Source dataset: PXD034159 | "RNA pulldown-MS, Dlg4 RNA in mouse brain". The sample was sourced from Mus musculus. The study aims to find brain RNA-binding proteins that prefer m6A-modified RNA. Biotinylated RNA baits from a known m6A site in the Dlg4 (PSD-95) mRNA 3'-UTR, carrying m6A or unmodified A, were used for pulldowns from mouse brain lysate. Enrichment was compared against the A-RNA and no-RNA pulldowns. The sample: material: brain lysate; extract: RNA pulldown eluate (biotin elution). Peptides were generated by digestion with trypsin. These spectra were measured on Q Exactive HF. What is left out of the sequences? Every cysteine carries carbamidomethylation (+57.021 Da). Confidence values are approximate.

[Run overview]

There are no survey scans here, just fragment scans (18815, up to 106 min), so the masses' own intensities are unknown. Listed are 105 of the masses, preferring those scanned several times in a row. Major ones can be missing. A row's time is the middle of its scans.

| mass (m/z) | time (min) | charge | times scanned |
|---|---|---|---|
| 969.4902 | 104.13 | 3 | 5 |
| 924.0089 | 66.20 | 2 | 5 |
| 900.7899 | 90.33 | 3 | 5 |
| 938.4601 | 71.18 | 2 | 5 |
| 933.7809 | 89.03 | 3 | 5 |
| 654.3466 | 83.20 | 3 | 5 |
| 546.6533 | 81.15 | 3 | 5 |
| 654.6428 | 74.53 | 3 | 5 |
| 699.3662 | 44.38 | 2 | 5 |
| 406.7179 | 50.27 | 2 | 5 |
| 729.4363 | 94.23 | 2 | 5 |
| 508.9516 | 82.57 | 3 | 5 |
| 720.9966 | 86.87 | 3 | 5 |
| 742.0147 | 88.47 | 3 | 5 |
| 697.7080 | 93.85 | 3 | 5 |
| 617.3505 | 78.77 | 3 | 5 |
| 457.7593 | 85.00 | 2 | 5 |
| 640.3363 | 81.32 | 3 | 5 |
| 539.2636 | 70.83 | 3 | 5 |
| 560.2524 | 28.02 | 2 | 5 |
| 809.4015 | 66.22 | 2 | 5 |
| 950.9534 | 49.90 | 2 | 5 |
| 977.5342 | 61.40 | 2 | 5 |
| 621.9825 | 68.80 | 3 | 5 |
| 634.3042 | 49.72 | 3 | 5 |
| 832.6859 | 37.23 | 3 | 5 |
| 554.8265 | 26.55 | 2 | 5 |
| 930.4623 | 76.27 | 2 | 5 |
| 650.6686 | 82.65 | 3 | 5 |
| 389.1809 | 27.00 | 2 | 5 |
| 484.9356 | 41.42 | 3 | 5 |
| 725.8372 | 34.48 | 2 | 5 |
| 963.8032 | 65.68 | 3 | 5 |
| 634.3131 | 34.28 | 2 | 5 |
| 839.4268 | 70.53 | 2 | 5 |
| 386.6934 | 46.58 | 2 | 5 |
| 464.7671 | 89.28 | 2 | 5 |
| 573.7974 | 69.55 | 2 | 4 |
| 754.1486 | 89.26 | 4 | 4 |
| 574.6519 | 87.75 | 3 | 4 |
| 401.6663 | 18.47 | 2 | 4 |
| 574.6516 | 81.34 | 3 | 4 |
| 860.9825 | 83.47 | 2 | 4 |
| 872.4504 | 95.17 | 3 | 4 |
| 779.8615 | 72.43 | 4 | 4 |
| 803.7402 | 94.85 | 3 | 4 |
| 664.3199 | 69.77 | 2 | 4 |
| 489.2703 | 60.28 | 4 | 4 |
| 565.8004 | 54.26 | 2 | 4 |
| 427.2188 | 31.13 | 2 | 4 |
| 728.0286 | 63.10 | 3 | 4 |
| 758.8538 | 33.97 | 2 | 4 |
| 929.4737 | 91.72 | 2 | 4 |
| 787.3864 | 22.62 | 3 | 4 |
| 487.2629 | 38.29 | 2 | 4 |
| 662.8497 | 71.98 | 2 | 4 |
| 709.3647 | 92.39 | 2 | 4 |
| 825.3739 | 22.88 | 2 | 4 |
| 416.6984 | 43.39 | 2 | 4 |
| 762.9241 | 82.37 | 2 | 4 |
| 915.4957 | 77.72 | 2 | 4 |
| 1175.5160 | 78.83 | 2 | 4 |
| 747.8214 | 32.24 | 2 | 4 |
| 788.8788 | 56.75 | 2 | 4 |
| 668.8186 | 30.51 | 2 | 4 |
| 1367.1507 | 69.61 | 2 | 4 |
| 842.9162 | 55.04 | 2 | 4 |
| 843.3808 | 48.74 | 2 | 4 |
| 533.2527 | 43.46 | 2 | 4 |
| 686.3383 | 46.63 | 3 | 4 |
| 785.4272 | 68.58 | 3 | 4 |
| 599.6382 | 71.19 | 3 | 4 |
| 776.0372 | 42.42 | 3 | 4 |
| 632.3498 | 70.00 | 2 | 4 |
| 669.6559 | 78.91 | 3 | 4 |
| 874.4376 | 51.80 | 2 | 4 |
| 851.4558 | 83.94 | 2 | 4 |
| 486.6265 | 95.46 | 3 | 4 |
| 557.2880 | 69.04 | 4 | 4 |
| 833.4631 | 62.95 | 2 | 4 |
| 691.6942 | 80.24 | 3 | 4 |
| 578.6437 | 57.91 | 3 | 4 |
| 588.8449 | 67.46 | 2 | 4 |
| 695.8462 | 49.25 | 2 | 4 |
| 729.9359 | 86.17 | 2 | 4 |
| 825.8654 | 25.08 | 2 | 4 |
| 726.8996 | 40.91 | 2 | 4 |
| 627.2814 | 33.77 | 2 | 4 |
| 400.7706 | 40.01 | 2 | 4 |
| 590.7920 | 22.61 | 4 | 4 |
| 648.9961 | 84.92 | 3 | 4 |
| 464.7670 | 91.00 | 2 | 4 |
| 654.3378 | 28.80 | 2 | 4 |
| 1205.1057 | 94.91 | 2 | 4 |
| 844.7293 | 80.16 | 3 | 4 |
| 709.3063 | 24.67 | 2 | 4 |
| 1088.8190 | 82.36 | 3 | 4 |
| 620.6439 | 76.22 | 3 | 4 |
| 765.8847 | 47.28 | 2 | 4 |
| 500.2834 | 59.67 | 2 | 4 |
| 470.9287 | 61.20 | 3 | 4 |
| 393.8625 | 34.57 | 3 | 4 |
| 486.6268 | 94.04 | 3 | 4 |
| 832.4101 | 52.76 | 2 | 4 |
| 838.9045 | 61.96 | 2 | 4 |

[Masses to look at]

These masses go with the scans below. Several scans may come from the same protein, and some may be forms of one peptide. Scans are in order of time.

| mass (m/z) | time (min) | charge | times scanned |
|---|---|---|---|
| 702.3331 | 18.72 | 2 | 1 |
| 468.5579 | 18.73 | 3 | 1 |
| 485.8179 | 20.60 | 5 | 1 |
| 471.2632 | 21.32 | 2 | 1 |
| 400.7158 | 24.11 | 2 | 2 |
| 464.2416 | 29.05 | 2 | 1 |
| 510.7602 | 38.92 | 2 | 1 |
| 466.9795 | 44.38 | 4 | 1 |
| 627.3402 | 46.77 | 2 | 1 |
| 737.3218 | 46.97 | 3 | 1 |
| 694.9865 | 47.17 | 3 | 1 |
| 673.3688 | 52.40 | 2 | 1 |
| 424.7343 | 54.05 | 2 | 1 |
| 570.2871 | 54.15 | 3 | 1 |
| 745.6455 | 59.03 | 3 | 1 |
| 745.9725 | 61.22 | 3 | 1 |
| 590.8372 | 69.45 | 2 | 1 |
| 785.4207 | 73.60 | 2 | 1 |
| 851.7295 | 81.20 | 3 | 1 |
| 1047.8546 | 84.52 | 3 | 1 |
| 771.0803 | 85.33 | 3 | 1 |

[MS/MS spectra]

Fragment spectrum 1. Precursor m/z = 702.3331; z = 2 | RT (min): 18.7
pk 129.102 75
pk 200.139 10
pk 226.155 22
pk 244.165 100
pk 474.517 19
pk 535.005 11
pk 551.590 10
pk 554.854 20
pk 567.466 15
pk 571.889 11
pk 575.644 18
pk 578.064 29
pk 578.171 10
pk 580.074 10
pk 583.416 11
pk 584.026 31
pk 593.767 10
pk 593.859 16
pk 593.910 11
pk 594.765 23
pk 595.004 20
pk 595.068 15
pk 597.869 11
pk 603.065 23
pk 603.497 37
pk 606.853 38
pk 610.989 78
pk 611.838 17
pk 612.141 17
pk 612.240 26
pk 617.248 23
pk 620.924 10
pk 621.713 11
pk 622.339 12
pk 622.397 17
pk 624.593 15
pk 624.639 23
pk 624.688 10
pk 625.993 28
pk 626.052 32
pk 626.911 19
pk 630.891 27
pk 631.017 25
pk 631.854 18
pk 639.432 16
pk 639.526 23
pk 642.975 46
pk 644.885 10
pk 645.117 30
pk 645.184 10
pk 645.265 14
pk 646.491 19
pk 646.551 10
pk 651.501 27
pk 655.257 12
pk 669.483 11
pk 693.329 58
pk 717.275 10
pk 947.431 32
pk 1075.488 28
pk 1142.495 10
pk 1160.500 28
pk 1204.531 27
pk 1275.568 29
Assigned peaks:
244.17,y2 +PK
947.43,y9
1075.49,y11 +GA
1204.53,y12 +E
1275.57,y13 +A
200.14,b2 +KA
1160.50,b12
129.10,y1-H2O
226.16,y2-H2O
593.77,y12-H2O^2
1142.50,b12-H2O
693.33,precursor-H2O^2
Peptide candidates:
- KAEGAGTEEEGTPK (90%)

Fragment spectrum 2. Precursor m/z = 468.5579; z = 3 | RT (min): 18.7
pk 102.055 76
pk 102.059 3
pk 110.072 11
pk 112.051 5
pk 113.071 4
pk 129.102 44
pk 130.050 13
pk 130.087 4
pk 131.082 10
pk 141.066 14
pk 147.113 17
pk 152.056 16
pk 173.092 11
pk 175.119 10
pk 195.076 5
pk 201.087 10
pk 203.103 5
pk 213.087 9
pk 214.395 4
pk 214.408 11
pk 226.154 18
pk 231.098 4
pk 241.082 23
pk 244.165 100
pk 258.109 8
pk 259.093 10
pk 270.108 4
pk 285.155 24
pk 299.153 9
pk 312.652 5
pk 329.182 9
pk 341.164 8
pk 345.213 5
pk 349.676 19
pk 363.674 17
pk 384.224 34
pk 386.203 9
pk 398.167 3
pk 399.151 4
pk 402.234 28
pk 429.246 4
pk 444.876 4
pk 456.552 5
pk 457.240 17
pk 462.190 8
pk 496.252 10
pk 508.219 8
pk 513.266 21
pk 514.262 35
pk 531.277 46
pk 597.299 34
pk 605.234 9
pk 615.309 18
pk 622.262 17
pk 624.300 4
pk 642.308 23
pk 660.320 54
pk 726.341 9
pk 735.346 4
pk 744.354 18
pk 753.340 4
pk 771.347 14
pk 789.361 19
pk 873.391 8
Assigned peaks:
147.11,y1 +K
244.17,y2 +P
345.21,y3 +T
402.23,y4 +G
531.28,y5 +E
660.32,y6 +E
789.36,y7 +E
329.18,b3 +KAE
386.20,b4 +G
457.24,b5 +A
514.26,b6 +G
615.31,b7 +T
744.35,b8 +E
873.39,b9 +E
129.10,y1-H2O
130.09,y1-NH3
226.15,y2-H2O
384.22,y4-H2O
513.27,y5-H2O
642.31,y6-H2O
771.35,y7-H2O
496.25,b6-H2O
597.30,b7-H2O
299.15,b7-H2O^2
726.34,b8-H2O
363.67,b8-H2O^2
429.25,a5
173.09,internal AE-CO
201.09,internal AE
203.10,internal TE-CO
213.09,internal TE-H2O
231.10,internal TE
241.08,internal EE-H2O
258.11,internal AEG
259.09,internal EE
102.06,imm(E)
Peptide candidates:
- KAEGAGTEEEGTPK (99%)

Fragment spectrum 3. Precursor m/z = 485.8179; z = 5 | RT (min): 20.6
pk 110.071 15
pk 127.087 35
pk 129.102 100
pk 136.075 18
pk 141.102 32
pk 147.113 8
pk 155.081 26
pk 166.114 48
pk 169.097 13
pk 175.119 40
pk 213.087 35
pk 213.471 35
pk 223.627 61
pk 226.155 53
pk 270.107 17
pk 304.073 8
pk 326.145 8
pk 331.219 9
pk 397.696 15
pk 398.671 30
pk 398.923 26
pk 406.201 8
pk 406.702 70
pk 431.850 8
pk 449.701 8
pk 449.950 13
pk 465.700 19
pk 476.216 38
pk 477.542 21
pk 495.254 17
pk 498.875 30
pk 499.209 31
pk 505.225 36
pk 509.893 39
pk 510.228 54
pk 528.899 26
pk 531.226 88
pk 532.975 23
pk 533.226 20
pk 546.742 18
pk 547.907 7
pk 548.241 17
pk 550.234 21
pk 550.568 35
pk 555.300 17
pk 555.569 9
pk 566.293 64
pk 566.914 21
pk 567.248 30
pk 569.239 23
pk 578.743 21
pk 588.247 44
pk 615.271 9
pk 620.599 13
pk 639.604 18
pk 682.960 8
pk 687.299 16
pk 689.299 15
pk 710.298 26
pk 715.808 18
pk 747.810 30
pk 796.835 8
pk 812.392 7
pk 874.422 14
Assigned peaks:
175.12,y1 +R
331.22,y2 +R
166.11,y2^2
223.63,y3^2 +D
505.23,y9^2
578.74,y10^2 +M[+15.9949]
431.85,y11^3 +H
747.81,y14^2 +GGS
498.88,y14^3
531.23,y15^3 +P
550.23,y16^3 +G
569.24,y17^3 +G
588.25,y18^3 +G
620.60,y19^3 +P
639.60,y20^3 +G
710.30,y22^3 +PD
169.10,b2 +AP
566.29,b6
546.74,y10-CH4SO^2
715.81,y14-CH4SO^2
141.10,a2
270.11,internal PDG
495.25,internal PKPDG
110.07,imm(H)
136.08,imm(Y)
499.21,y14^3 M+1
550.57,y16^3 M+1
Peptide candidates:
- APKPDGPGGGPGGSHM[+15.9949]GGNYGDDRR (99%)

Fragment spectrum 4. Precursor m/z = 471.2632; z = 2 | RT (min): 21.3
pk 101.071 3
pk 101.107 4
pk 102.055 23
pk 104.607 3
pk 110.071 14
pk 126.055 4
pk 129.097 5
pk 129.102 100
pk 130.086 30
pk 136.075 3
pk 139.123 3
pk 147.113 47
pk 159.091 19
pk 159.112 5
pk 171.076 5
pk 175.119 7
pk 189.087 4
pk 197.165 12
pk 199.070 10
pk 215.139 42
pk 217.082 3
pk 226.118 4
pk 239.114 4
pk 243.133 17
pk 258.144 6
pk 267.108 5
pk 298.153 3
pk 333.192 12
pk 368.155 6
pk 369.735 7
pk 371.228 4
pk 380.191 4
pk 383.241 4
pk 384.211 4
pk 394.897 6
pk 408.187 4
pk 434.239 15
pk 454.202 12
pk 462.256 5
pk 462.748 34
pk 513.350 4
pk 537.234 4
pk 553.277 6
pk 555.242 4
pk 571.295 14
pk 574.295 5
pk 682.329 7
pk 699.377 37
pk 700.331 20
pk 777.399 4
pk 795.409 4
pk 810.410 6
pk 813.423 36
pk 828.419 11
Assigned peaks:
147.11,y1 +K
333.19,y2 +W
434.24,y3 +T
571.30,y4 +H
813.42,y6 +LE
371.23,b3 +KLE
795.41,b6 +HTW
129.10,y1-H2O
130.09,y1-NH3
682.33,y5-H2O
777.40,b6-H2O
101.11,a1
462.26,precursor-H2O^2
462.75,precursor-NH3^2
215.14,internal LE-CO
239.11,internal HT
243.13,internal LE
267.11,internal EH
368.16,internal EHT
380.19,internal LEH
102.06,imm(E)
110.07,imm(H)
159.09,imm(W)
Peptide candidates:
- KLEHTWK (99%)

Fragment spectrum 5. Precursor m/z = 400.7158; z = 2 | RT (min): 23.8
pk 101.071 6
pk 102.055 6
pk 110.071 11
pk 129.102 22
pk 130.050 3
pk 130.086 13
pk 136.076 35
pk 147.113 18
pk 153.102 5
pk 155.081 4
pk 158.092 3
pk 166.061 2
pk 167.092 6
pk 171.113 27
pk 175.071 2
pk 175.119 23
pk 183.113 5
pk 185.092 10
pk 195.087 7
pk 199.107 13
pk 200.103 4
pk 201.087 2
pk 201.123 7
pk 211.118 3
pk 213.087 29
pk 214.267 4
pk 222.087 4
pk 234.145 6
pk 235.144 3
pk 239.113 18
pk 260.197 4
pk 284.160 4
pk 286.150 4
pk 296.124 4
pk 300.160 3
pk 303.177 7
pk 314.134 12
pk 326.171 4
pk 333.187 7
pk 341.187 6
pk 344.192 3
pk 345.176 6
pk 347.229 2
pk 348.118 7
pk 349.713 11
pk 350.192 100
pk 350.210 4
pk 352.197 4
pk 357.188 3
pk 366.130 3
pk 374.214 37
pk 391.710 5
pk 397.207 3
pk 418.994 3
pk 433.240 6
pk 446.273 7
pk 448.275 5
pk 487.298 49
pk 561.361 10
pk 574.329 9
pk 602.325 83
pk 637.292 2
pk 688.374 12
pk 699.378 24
Assigned peaks:
175.12,y1 +R
303.18,y2 +Q
374.21,y3 +A
487.30,y4 +I
602.33,y5 +D
699.38,y6 +P
350.19,y6^2
199.11,b2 +TP
314.13,b3 +D
158.09,y1-NH3
286.15,y2-NH3
357.19,y3-NH3
341.19,y6-H2O^2
296.12,b3-H2O
171.11,a2
391.71,precursor-H2O^2
185.09,internal PD-CO
200.10,internal AQ
213.09,internal PD
326.17,internal PDI
397.21,internal PDIA
101.07,imm(Q)
Peptide candidates:
- TPDIAQR (99%)

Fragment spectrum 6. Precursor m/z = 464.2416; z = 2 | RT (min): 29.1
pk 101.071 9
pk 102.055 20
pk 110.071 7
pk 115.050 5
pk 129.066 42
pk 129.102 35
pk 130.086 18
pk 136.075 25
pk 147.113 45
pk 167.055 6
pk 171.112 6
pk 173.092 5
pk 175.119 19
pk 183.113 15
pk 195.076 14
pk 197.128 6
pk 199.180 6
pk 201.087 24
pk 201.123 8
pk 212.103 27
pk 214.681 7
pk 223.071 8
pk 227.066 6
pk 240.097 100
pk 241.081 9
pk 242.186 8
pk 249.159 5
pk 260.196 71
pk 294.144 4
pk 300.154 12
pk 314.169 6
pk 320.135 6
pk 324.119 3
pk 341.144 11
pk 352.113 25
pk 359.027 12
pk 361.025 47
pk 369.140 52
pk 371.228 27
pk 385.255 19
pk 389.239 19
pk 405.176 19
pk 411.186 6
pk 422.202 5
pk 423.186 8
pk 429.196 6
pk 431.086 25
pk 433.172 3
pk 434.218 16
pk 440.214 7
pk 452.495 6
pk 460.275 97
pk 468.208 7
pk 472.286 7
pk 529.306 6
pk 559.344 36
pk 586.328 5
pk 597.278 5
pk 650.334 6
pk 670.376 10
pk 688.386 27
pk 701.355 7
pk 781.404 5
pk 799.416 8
Assigned peaks:
147.11,y1 +K
260.20,y2 +I
389.24,y3 +E
460.28,y4 +A
688.39,y6 +LD
240.10,b2 +[-17.0265]-QQ
468.21,b4 +LD
129.10,y1-H2O
130.09,y1-NH3
242.19,y2-H2O
371.23,y3-H2O
670.38,y6-H2O
799.42,y7-NH3
223.07,b2-NH3
212.10,a2
440.21,a4
173.09,internal AE-CO
201.09,internal AE
300.15,internal LDA
314.17,internal AEI
429.20,internal LDAE
101.07,imm(Q)
102.06,imm(E)
Peptide candidates:
- [-17.0265]-QQLDAEIK (50%)
- [-17.0265]-QQLDAIEK (25%)
- something else (25%)
The order of two neighbouring residues is in doubt.

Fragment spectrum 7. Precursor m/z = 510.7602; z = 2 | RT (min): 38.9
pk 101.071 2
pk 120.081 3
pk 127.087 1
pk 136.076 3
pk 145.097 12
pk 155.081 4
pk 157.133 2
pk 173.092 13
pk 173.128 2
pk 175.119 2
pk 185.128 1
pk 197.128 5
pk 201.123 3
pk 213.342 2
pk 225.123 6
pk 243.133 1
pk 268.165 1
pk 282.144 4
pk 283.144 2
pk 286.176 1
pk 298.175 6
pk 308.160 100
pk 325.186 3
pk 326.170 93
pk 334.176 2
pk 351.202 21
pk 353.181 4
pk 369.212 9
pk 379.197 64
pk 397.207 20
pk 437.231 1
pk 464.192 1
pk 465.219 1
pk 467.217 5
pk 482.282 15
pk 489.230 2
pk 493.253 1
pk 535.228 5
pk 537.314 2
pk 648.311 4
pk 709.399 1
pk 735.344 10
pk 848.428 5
Assigned peaks:
175.12,y1 +R
464.19,y3 +CE
535.23,y4 +A
648.31,y5 +L
735.34,y6 +S
848.43,y7 +L
173.09,b2 +TA
286.18,b3 +L
155.08,b2-H2O
268.17,b3-H2O
145.10,a2
Peptide candidates:
- TALSLACER (90%)

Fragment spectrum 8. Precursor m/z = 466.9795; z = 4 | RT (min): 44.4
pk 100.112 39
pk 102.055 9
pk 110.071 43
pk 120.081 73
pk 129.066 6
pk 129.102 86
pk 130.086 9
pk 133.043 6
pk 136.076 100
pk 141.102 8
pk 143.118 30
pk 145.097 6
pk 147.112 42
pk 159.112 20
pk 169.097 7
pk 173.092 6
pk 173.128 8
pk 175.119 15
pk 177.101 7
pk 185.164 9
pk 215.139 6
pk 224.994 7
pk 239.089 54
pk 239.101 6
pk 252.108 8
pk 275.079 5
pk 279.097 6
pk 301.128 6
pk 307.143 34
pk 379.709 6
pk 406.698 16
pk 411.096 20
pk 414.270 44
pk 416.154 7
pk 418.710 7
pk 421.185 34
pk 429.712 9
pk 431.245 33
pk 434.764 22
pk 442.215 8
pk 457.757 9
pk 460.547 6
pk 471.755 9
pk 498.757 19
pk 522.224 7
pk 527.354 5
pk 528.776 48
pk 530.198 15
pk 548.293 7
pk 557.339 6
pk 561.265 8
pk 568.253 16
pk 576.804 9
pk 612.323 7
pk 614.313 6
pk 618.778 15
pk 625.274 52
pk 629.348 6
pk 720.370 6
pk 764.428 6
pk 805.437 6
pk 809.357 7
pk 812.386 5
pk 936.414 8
Assigned peaks:
147.11,y1 +K
307.14,y2 +C
421.19,y3 +N
568.25,y4 +F
625.27,y5 +G
809.36,y7 +PS
414.27,b4
527.35,b5 +L
805.44,b7 +DY
471.76,b8^2 +H
528.78,b9^2 +N
129.10,y1-H2O
130.09,y1-NH3
522.22,y9-NH3^2
145.10,internal TA-CO
173.09,internal TA
215.14,internal LT
252.11,internal HN
275.08,internal NC
279.10,internal DY
301.13,internal YH
416.15,internal DYH
530.20,internal DYHN
110.07,imm(H)
120.08,imm(F)
133.04,imm(C(cam))
136.08,imm(Y)
Peptide candidates:
- KLTALDYHNPSGFNCK (99%)

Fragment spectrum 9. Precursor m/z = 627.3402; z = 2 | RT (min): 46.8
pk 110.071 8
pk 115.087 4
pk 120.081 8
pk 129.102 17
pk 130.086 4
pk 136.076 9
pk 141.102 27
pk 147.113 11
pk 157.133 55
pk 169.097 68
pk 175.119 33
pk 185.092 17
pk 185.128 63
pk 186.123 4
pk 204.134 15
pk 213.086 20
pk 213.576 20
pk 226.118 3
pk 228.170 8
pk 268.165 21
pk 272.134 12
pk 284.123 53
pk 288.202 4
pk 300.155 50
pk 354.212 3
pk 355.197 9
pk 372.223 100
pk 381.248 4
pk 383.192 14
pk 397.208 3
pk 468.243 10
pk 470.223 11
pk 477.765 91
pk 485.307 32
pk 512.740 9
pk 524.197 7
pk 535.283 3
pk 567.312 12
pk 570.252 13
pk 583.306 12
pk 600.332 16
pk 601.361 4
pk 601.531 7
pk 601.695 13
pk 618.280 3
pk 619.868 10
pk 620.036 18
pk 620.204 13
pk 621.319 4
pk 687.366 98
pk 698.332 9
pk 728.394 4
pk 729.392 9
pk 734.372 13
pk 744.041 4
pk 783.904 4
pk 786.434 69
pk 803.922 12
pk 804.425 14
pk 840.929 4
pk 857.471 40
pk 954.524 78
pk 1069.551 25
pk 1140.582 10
Assigned peaks:
147.11,y1 +K
204.13,y2 +G
372.22,y4 +PA
485.31,y5 +L
600.33,y6 +D
687.37,y7 +S
786.43,y8 +V
857.47,y9 +A
954.52,y10 +P
477.77,y10^2
1069.55,y11 +D
535.28,y11^2
1140.58,y12 +A
185.13,b2 +LA
300.16,b3 +D
397.21,b4 +P
468.24,b5 +A
567.31,b6 +V
129.10,y1-H2O
130.09,y1-NH3
186.12,y2-H2O
354.21,y4-H2O
355.20,y4-NH3
583.31,y6-NH3
157.13,a2
141.10,internal PA-CO
169.10,internal PA
185.09,internal DP-CO
213.09,internal DP
226.12,internal PAG
268.17,internal PAV
284.12,internal ADP
383.19,internal DPAV
470.22,internal PAVSD
Peptide candidates:
- LADPAVSDLPAGK (99%)

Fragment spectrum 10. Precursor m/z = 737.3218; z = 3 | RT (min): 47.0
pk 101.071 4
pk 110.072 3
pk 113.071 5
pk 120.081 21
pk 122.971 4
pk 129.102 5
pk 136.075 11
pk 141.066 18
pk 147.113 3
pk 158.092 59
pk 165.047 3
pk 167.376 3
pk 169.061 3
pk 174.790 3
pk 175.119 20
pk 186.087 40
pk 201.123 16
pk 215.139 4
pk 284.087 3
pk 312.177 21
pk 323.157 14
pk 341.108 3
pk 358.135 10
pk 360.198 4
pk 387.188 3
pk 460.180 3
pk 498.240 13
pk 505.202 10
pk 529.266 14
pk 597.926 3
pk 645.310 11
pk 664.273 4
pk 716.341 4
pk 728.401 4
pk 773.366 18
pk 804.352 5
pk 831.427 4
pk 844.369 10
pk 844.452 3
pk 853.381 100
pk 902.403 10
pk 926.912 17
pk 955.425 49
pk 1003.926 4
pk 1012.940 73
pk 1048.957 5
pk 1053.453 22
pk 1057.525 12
Assigned peaks:
175.12,y1 +R
312.18,y2 +H
498.24,y4 +GE
645.31,y5 +F
323.16,y5^2
716.34,y6 +A
773.37,y7 +G
387.19,y7^2
902.40,y8 +E
853.38,y14^2
926.91,y15^2 +F
955.43,y16^2 +G
1012.94,y17^2 +N[+0.9840]
186.09,b2 +NA
358.14,b4 +N[+0.9840]G
505.20,b5 +F
844.37,y14-H2O^2
1003.93,y17-H2O^2
169.06,b2-NH3
284.09,b3-NH3
341.11,b4-NH3
158.09,a2
804.35,internal PYREEE
110.07,imm(H)
120.08,imm(F)
136.08,imm(Y)
Peptide candidates:
- NAN[+0.9840]GFPYREEEEGAFGEHR (99%)

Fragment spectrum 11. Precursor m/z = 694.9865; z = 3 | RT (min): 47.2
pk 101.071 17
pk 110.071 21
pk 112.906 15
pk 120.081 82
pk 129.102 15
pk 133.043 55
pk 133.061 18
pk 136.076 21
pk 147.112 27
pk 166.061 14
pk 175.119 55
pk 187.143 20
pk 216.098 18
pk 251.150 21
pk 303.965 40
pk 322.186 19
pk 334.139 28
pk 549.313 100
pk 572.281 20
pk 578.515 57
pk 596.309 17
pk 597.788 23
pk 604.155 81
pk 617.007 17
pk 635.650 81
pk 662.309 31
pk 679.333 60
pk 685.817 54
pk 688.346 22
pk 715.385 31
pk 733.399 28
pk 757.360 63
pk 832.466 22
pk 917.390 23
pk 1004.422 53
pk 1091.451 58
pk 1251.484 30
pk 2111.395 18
Assigned peaks:
175.12,y1 +R
572.28,y4 +SFY
757.36,y6 +GQ
917.39,y7 +C
1004.42,y8 +S
1091.45,y9 +S
1251.48,y10 +C
251.15,b2 +IH
322.19,b3 +A
549.31,b6 +VGA
733.40,b8 +PS
832.47,b9 +V
715.39,b8-H2O
216.10,internal QS
101.07,imm(Q)
110.07,imm(H)
120.08,imm(F)
133.04,imm(C(cam))
136.08,imm(Y)
Peptide candidates:
- IHAVGAPSVCSSCGQSFYR (99%)

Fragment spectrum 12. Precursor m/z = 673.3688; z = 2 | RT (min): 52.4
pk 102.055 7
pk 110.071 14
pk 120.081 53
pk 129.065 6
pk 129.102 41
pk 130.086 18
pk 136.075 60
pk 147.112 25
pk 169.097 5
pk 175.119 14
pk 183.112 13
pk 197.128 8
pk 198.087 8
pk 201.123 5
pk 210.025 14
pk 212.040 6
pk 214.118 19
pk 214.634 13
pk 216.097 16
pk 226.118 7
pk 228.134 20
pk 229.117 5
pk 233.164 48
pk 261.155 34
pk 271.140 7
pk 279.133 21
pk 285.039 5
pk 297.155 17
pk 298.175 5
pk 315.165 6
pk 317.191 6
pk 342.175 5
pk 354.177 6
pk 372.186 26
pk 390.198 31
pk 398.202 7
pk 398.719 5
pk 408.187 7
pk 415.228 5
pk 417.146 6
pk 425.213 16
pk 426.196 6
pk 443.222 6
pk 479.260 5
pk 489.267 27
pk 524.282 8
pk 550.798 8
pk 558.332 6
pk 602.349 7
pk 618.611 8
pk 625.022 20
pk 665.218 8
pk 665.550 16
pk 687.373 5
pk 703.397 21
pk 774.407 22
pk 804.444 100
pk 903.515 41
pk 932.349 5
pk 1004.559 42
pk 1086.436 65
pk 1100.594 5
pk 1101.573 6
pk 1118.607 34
Assigned peaks:
147.11,y1 +K
261.16,y2 +N
390.20,y3 +E
489.27,y4 +V
602.35,y5 +L
703.40,y6 +T
804.44,y7 +T
903.52,y8 +V
1004.56,y9 +T
1118.61,y10 +N
129.07,b2 +AG
228.13,b3 +V
342.18,b4 +N
443.22,b5 +T
129.10,y1-H2O
130.09,y1-NH3
372.19,y3-H2O
1100.59,y10-H2O
1101.57,y10-NH3
550.80,y10-H2O^2
425.21,b5-H2O
426.20,b5-NH3
524.28,b6-H2O
415.23,a5
183.11,internal TV-H2O
198.09,internal NT-H2O
201.12,internal TV
214.12,internal VN
216.10,internal NT
229.12,internal VE
271.14,internal GVN
297.16,internal VNT-H2O
315.17,internal VNT
102.06,imm(E)
Peptide candidates:
- AGVNTVTTLVENK (99%)

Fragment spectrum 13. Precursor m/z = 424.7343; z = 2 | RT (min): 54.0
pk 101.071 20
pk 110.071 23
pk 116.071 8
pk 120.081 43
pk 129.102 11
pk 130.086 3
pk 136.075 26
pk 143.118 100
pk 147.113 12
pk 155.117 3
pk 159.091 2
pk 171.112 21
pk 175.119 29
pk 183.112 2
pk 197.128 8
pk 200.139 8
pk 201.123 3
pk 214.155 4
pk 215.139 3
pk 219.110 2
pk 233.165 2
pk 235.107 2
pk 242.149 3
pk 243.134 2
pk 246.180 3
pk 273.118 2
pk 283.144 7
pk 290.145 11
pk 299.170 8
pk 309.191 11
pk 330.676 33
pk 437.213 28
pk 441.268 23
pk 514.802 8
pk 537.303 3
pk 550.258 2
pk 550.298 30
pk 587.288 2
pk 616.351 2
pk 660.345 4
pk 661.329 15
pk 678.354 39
Assigned peaks:
175.12,y1 +R
290.15,y2 +D
437.21,y3 +F
550.30,y4 +L
678.35,y5 +Q
171.11,b2 +GI
299.17,b3 +Q
273.12,y2-NH3
660.35,y5-H2O
661.33,y5-NH3
330.68,y5-H2O^2
143.12,a2
214.16,internal IQ-CO
242.15,internal IQ
101.07,imm(Q)
120.08,imm(F)
Peptide candidates:
- GIQLFDR (99%)

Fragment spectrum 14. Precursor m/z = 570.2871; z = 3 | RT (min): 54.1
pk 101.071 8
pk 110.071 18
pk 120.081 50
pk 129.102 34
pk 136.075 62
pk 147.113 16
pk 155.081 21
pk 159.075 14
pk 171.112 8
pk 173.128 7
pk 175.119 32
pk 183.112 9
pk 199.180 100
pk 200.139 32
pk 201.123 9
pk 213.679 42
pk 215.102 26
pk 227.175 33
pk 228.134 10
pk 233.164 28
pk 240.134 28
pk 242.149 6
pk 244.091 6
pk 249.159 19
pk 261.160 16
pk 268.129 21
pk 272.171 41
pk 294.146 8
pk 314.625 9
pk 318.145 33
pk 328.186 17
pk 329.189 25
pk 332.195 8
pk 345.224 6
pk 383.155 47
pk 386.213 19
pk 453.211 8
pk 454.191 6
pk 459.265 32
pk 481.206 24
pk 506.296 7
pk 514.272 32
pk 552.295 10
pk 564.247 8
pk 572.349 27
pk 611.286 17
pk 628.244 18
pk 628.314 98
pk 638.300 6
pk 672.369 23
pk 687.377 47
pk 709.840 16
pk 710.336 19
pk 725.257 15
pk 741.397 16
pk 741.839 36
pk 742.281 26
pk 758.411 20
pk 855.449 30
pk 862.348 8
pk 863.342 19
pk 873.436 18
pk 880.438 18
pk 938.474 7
Assigned peaks:
175.12,y1 +R
272.17,y2 +P
386.21,y3 +N
514.27,y4 +Q
628.31,y5 +N
741.40,y6 +L
855.45,y7 +N
741.84,y12^2
227.18,b2 +LL
611.29,y5-NH3
938.47,y8-CH4SO
709.84,y12-CH4SO^2
199.18,a2
318.15,internal PGY
481.21,internal PGYY
628.24,internal PGYYM[+15.9949]
742.28,internal PGYYM[+15.9949]N
101.07,imm(Q)
136.08,imm(Y)
710.34,y12-CH4SO^2 M+1
Peptide candidates:
- LLPGYYM[+15.9949]NLNQNPR (99%)

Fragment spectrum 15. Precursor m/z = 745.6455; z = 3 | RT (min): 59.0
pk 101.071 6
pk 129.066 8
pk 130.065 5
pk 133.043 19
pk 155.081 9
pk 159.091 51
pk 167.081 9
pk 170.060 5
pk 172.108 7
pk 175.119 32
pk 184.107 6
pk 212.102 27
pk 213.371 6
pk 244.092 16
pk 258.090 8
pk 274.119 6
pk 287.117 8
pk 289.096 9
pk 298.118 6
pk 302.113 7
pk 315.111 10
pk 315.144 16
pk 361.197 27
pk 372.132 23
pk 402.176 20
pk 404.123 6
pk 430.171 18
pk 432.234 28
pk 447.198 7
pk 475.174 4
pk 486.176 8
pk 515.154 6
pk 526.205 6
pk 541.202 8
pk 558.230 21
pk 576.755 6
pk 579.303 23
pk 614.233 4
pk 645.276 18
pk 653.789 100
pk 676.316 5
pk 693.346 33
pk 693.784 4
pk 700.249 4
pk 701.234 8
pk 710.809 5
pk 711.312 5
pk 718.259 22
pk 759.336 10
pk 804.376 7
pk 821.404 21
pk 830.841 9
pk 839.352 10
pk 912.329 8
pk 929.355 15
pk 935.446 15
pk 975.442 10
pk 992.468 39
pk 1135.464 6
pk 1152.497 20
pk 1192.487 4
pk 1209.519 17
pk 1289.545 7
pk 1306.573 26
Assigned peaks:
175.12,y1 +R
361.20,y2 +W
432.23,y3 +A
579.30,y4 +F
693.35,y5 +N
821.40,y6 +Q
935.45,y7 +N
992.47,y8 +G
1152.50,y9 +C
576.76,y9^2
1209.52,y10 +G
1306.57,y11 +P
653.79,y11^2
710.81,y12^2 +N
759.34,y13^2 +P
839.35,y14^2 +C
129.07,b2 +AG
244.09,b3 +D
430.17,b4 +W
558.23,b5 +Q
718.26,b6 +C
929.36,b8 +PN
676.32,y5-NH3
804.38,y6-NH3
975.44,y8-NH3
1135.46,y9-NH3
1192.49,y10-NH3
1289.55,y11-NH3
645.28,y11-NH3^2
830.84,y14-NH3^2
541.20,b5-NH3
700.25,b6-H2O
701.23,b6-NH3
912.33,b8-NH3
101.07,a2
402.18,a4
155.08,internal PG
184.11,internal PN-CO
212.10,internal PN
258.09,internal CP
274.12,internal DW-CO
289.10,internal QC
302.11,internal DW
315.11,internal PGC
315.14,internal WQ
372.13,internal CPN
475.17,internal WQC
486.18,internal PGCGN
526.21,internal PNPGC
614.23,internal PGCGNQ
133.04,imm(C(cam))
159.09,imm(W)
711.31,y12^2 M+1
Peptide candidates:
- AGDWQCPNPGCGNQNFAWR (99%)

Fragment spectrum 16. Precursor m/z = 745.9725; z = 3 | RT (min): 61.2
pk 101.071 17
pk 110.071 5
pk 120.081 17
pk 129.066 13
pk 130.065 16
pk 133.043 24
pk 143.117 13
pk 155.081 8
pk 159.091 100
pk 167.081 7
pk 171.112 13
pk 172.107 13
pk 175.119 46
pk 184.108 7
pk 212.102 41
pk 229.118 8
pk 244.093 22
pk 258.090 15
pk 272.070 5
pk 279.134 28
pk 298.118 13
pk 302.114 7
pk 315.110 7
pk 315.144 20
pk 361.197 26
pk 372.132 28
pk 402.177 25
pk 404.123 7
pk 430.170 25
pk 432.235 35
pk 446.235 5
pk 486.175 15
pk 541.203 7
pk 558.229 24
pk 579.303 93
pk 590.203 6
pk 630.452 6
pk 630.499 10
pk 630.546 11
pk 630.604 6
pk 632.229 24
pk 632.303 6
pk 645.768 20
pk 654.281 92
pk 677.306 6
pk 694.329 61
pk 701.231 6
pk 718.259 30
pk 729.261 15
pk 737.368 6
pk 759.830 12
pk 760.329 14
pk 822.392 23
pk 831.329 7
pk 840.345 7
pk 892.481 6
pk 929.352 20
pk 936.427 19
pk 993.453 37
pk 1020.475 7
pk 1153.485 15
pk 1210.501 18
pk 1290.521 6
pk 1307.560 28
Against scan 15, the neutral mass is about 0.98 Da heavier. Shared peaks include that scan's b4, b5, b6, b8, y1, y2, y3 and y4. Shifted by that mass: scan 15's y5 to 694.33, y6 to 822.39, y7 to 936.43, y8 to 993.45, y9 to 1153.49.
Assigned peaks:
175.12,y1 +R
361.20,y2 +W
432.24,y3 +A
579.30,y4 +F
694.33,y5 +N[+0.9840]
822.39,y6 +Q
936.43,y7 +N
993.45,y8 +G
1153.49,y9 +C
1210.50,y10 +G
1307.56,y11 +P
654.28,y11^2
759.83,y13^2 +PN
129.07,b2 +AG
244.09,b3 +D
430.17,b4 +W
558.23,b5 +Q
718.26,b6 +C
929.35,b8 +PN
677.31,y5-NH3
1290.52,y11-NH3
645.77,y11-NH3^2
831.33,y14-NH3^2
541.20,b5-NH3
701.23,b6-NH3
101.07,a2
402.18,a4
155.08,internal PG
184.11,internal PN-CO
212.10,internal PN
258.09,internal CP
302.11,internal DW
315.11,internal PGC
315.14,internal WQ
372.13,internal CPN
486.18,internal PGCGN
590.20,internal DWQC
120.08,imm(F)
133.04,imm(C(cam))
159.09,imm(W)
760.33,y13^2 M+1
Peptide candidates:
- AGDWQCPNPGCGNQN[+0.9840]FAWR (99%)

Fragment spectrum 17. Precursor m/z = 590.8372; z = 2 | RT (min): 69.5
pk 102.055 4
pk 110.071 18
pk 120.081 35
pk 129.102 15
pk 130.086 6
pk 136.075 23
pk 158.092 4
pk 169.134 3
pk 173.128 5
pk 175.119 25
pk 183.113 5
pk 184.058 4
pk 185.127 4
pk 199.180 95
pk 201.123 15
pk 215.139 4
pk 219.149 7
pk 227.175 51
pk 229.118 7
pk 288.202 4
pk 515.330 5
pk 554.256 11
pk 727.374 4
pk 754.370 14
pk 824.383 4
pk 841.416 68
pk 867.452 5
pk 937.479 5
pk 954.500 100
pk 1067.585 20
Assigned peaks:
175.12,y1 +R
867.45,y7
954.50,y8 +S
1067.59,y9 +L
227.18,b2 +LL
158.09,y1-NH3
937.48,y8-NH3
199.18,a2
173.13,internal LS-CO
183.11,internal LS-H2O
201.12,internal LS
110.07,imm(H)
Peptide candidates:
- LLSARRDGHR (65%)
- something else (35%)

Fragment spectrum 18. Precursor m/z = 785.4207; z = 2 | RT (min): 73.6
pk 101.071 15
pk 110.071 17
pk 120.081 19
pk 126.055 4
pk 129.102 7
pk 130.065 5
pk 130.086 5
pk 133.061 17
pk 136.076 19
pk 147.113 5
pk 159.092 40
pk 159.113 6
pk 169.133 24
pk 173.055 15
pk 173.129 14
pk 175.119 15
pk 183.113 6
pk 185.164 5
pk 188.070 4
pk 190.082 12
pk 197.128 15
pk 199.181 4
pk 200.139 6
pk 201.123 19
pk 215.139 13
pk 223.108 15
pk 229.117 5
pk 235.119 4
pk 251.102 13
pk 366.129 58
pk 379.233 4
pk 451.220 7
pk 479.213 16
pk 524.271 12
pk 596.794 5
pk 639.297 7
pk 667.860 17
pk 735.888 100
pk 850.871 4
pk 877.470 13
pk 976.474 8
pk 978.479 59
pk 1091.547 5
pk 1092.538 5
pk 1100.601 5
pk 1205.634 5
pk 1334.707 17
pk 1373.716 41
Assigned peaks:
175.12,y1 +R
1092.54,y9
1205.63,y10 +I
1373.72,y12 +PA
735.89,y13^2 +P
197.13,b2 +VP
169.13,a2
379.23,internal PPAI
101.07,imm(Q)
120.08,imm(F)
Peptide candidates:
- VPPAINQFTQALDR (65%)
- something else (35%)

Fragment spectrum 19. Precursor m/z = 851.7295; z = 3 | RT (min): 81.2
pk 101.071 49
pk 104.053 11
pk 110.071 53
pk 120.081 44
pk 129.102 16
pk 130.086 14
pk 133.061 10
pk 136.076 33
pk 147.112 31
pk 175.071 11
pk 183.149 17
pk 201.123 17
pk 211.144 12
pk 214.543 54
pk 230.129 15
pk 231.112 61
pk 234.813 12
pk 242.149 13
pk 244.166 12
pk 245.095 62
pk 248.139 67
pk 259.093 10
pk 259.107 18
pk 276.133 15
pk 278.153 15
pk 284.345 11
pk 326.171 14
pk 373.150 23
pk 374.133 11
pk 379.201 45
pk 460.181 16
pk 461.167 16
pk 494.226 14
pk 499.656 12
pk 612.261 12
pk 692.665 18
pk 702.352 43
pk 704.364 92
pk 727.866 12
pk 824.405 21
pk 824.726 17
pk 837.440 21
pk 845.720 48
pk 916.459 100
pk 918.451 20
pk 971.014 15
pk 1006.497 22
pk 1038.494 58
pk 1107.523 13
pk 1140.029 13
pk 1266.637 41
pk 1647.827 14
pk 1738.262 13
Assigned peaks:
147.11,y1 +K
278.15,y2 +M
379.20,y3 +T
494.23,y4 +D
704.36,y6 +PL
1266.64,y12
702.35,y13^2 +H
1647.83,y15 +PF
824.41,y15^2
916.46,y17^2 +PS
1038.49,y19^2 +PM[+15.9949]
276.13,b2 +QF
129.10,y1-H2O
130.09,y1-NH3
1006.50,y19-CH4SO^2
259.11,b2-NH3
373.15,b3-H2O
374.13,b3-NH3
460.18,b4-H2O
461.17,b4-NH3
101.07,a1
248.14,a2
845.72,precursor-H2O^3
183.15,internal LP-CO
211.14,internal LP
245.10,internal PM[+15.9949]
326.17,internal PLD
104.05,imm(M)
110.07,imm(H)
120.08,imm(F)
Peptide candidates:
- QFDSPM[+15.9949]PSPFHGGSFTLPLDTMK (99%)

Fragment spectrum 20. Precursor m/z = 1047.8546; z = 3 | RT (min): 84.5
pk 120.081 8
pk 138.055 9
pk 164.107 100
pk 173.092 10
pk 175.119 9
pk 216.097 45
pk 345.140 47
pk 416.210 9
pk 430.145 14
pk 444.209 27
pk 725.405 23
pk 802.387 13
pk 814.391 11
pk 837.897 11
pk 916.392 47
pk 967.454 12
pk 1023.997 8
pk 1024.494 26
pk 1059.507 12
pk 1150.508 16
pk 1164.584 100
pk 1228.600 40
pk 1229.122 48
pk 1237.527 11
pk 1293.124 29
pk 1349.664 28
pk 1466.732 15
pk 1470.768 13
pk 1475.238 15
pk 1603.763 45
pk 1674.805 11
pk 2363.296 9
Assigned peaks:
175.12,y1 +R
916.39,y9
1150.51,y11 +PH
1237.53,y12 +S
1603.76,y16
802.39,y16^2
1674.81,y17 +A
837.90,y17^2
967.45,y19^2 +MQ
1024.00,y20^2 +L
1059.51,y21^2 +A
1164.58,y23^2 +PL
1228.60,y25^2 +GA
1293.12,y26^2 +E
1349.66,y27^2 +L
216.10,b2 +SQ
345.14,b3 +E
444.21,b4 +V
814.39,b8
1475.24,b30-H2O^2
416.21,a4
Peptide candidates:
- SQEVLEGAPLALMQAPVGLSPHPEGCPGSGR (99%)

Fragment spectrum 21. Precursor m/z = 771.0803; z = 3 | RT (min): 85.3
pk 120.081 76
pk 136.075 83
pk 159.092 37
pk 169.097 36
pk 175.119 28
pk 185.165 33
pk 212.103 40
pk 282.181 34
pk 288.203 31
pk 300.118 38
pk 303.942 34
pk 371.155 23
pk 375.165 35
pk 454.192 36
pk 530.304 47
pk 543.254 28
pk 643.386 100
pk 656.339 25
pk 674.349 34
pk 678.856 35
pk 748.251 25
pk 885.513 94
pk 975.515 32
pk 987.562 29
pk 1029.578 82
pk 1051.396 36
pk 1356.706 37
Assigned peaks:
175.12,y1 +R
288.20,y2 +L
530.30,y4 +QN
643.39,y5 +I
885.51,y7 +LE
1356.71,y12
678.86,y12^2
674.35,b6
169.10,b2-H2O
282.18,b3-H2O
656.34,b6-H2O
212.10,internal PN
300.12,internal PSD
371.16,internal PSDA
375.17,internal PNY
543.25,internal PNYPA
136.08,imm(Y)
Peptide candidates:
- VSLPNYPAIPSDATLEIQNLR (90%)

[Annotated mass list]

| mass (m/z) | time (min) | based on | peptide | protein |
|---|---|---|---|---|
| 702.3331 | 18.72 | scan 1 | KAEGAGTEEEGTPK | Basp1 |
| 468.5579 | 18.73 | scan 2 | KAEGAGTEEEGTPK | Basp1 |
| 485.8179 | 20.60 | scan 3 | APKPDGPGGGPGGSHM[+15.9949]GGNYGDDRR | Fus |
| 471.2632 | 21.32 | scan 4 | KLEHTWK | Pip5k1c |
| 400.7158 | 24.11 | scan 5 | TPDIAQR | Stk39 |
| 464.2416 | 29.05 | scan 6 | [-17.0265]-QQLDAEIK (uncertain) | - |
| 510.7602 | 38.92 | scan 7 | TALSLACER | Ankrd63 |
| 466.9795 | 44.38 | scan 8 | KLTALDYHNPSGFNCK | RTRAF |
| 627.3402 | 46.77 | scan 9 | LADPAVSDLPAGK | Znf346 |
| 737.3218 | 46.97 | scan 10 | NAN[+0.9840]GFPYREEEEGAFGEHR | Map2 |
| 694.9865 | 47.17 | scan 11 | IHAVGAPSVCSSCGQSFYR | Znf787 |
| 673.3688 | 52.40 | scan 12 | AGVNTVTTLVENK | Rpl7a |
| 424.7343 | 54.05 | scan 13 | GIQLFDR | Slc4a10 (or a close relative) |
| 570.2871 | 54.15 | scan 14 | LLPGYYM[+15.9949]NLNQNPR | Pip5k1c (or a close relative) |
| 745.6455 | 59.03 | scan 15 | AGDWQCPNPGCGNQNFAWR | Ewsr1 |
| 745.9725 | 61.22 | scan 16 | AGDWQCPNPGCGNQN[+0.9840]FAWR | Ewsr1 |
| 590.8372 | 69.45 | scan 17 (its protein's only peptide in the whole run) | LLSARRDGHR (uncertain) | Txndc11, if the peptide is right (rests on one peptide) |
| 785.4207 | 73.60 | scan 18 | VPPAINQFTQALDR (uncertain) | Rpl7a, if the peptide is right |
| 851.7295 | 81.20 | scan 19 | QFDSPM[+15.9949]PSPFHGGSFTLPLDTMK | Map2 |
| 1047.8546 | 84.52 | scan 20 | SQEVLEGAPLALMQAPVGLSPHPEGCPGSGR | Ankrd63 |
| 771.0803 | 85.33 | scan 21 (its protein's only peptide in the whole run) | VSLPNYPAIPSDATLEIQNLR | Acan (rests on one peptide) |

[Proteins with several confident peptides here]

- Scans 4 and 14: 2 peptides of Phosphatidylinositol 4-phosphate 5-kinase type-1 gamma (Pip5k1c, O70161). These scans cover residues 201-214 and 408-414 of its 661 residues. 1 of the peptides could also come from a close relative.
- Scans 7 and 20: 2 peptides of Ankyrin repeat domain-containing protein 63 (Ankrd63, A2ARS0). These scans cover residues 86-94 and 304-334 of its 390 residues.
- Scans 10 and 19: 2 peptides of Microtubule-associated protein 2 (Map2, P20357). These scans cover residues 44-62 and 306-328 of its 1828 residues.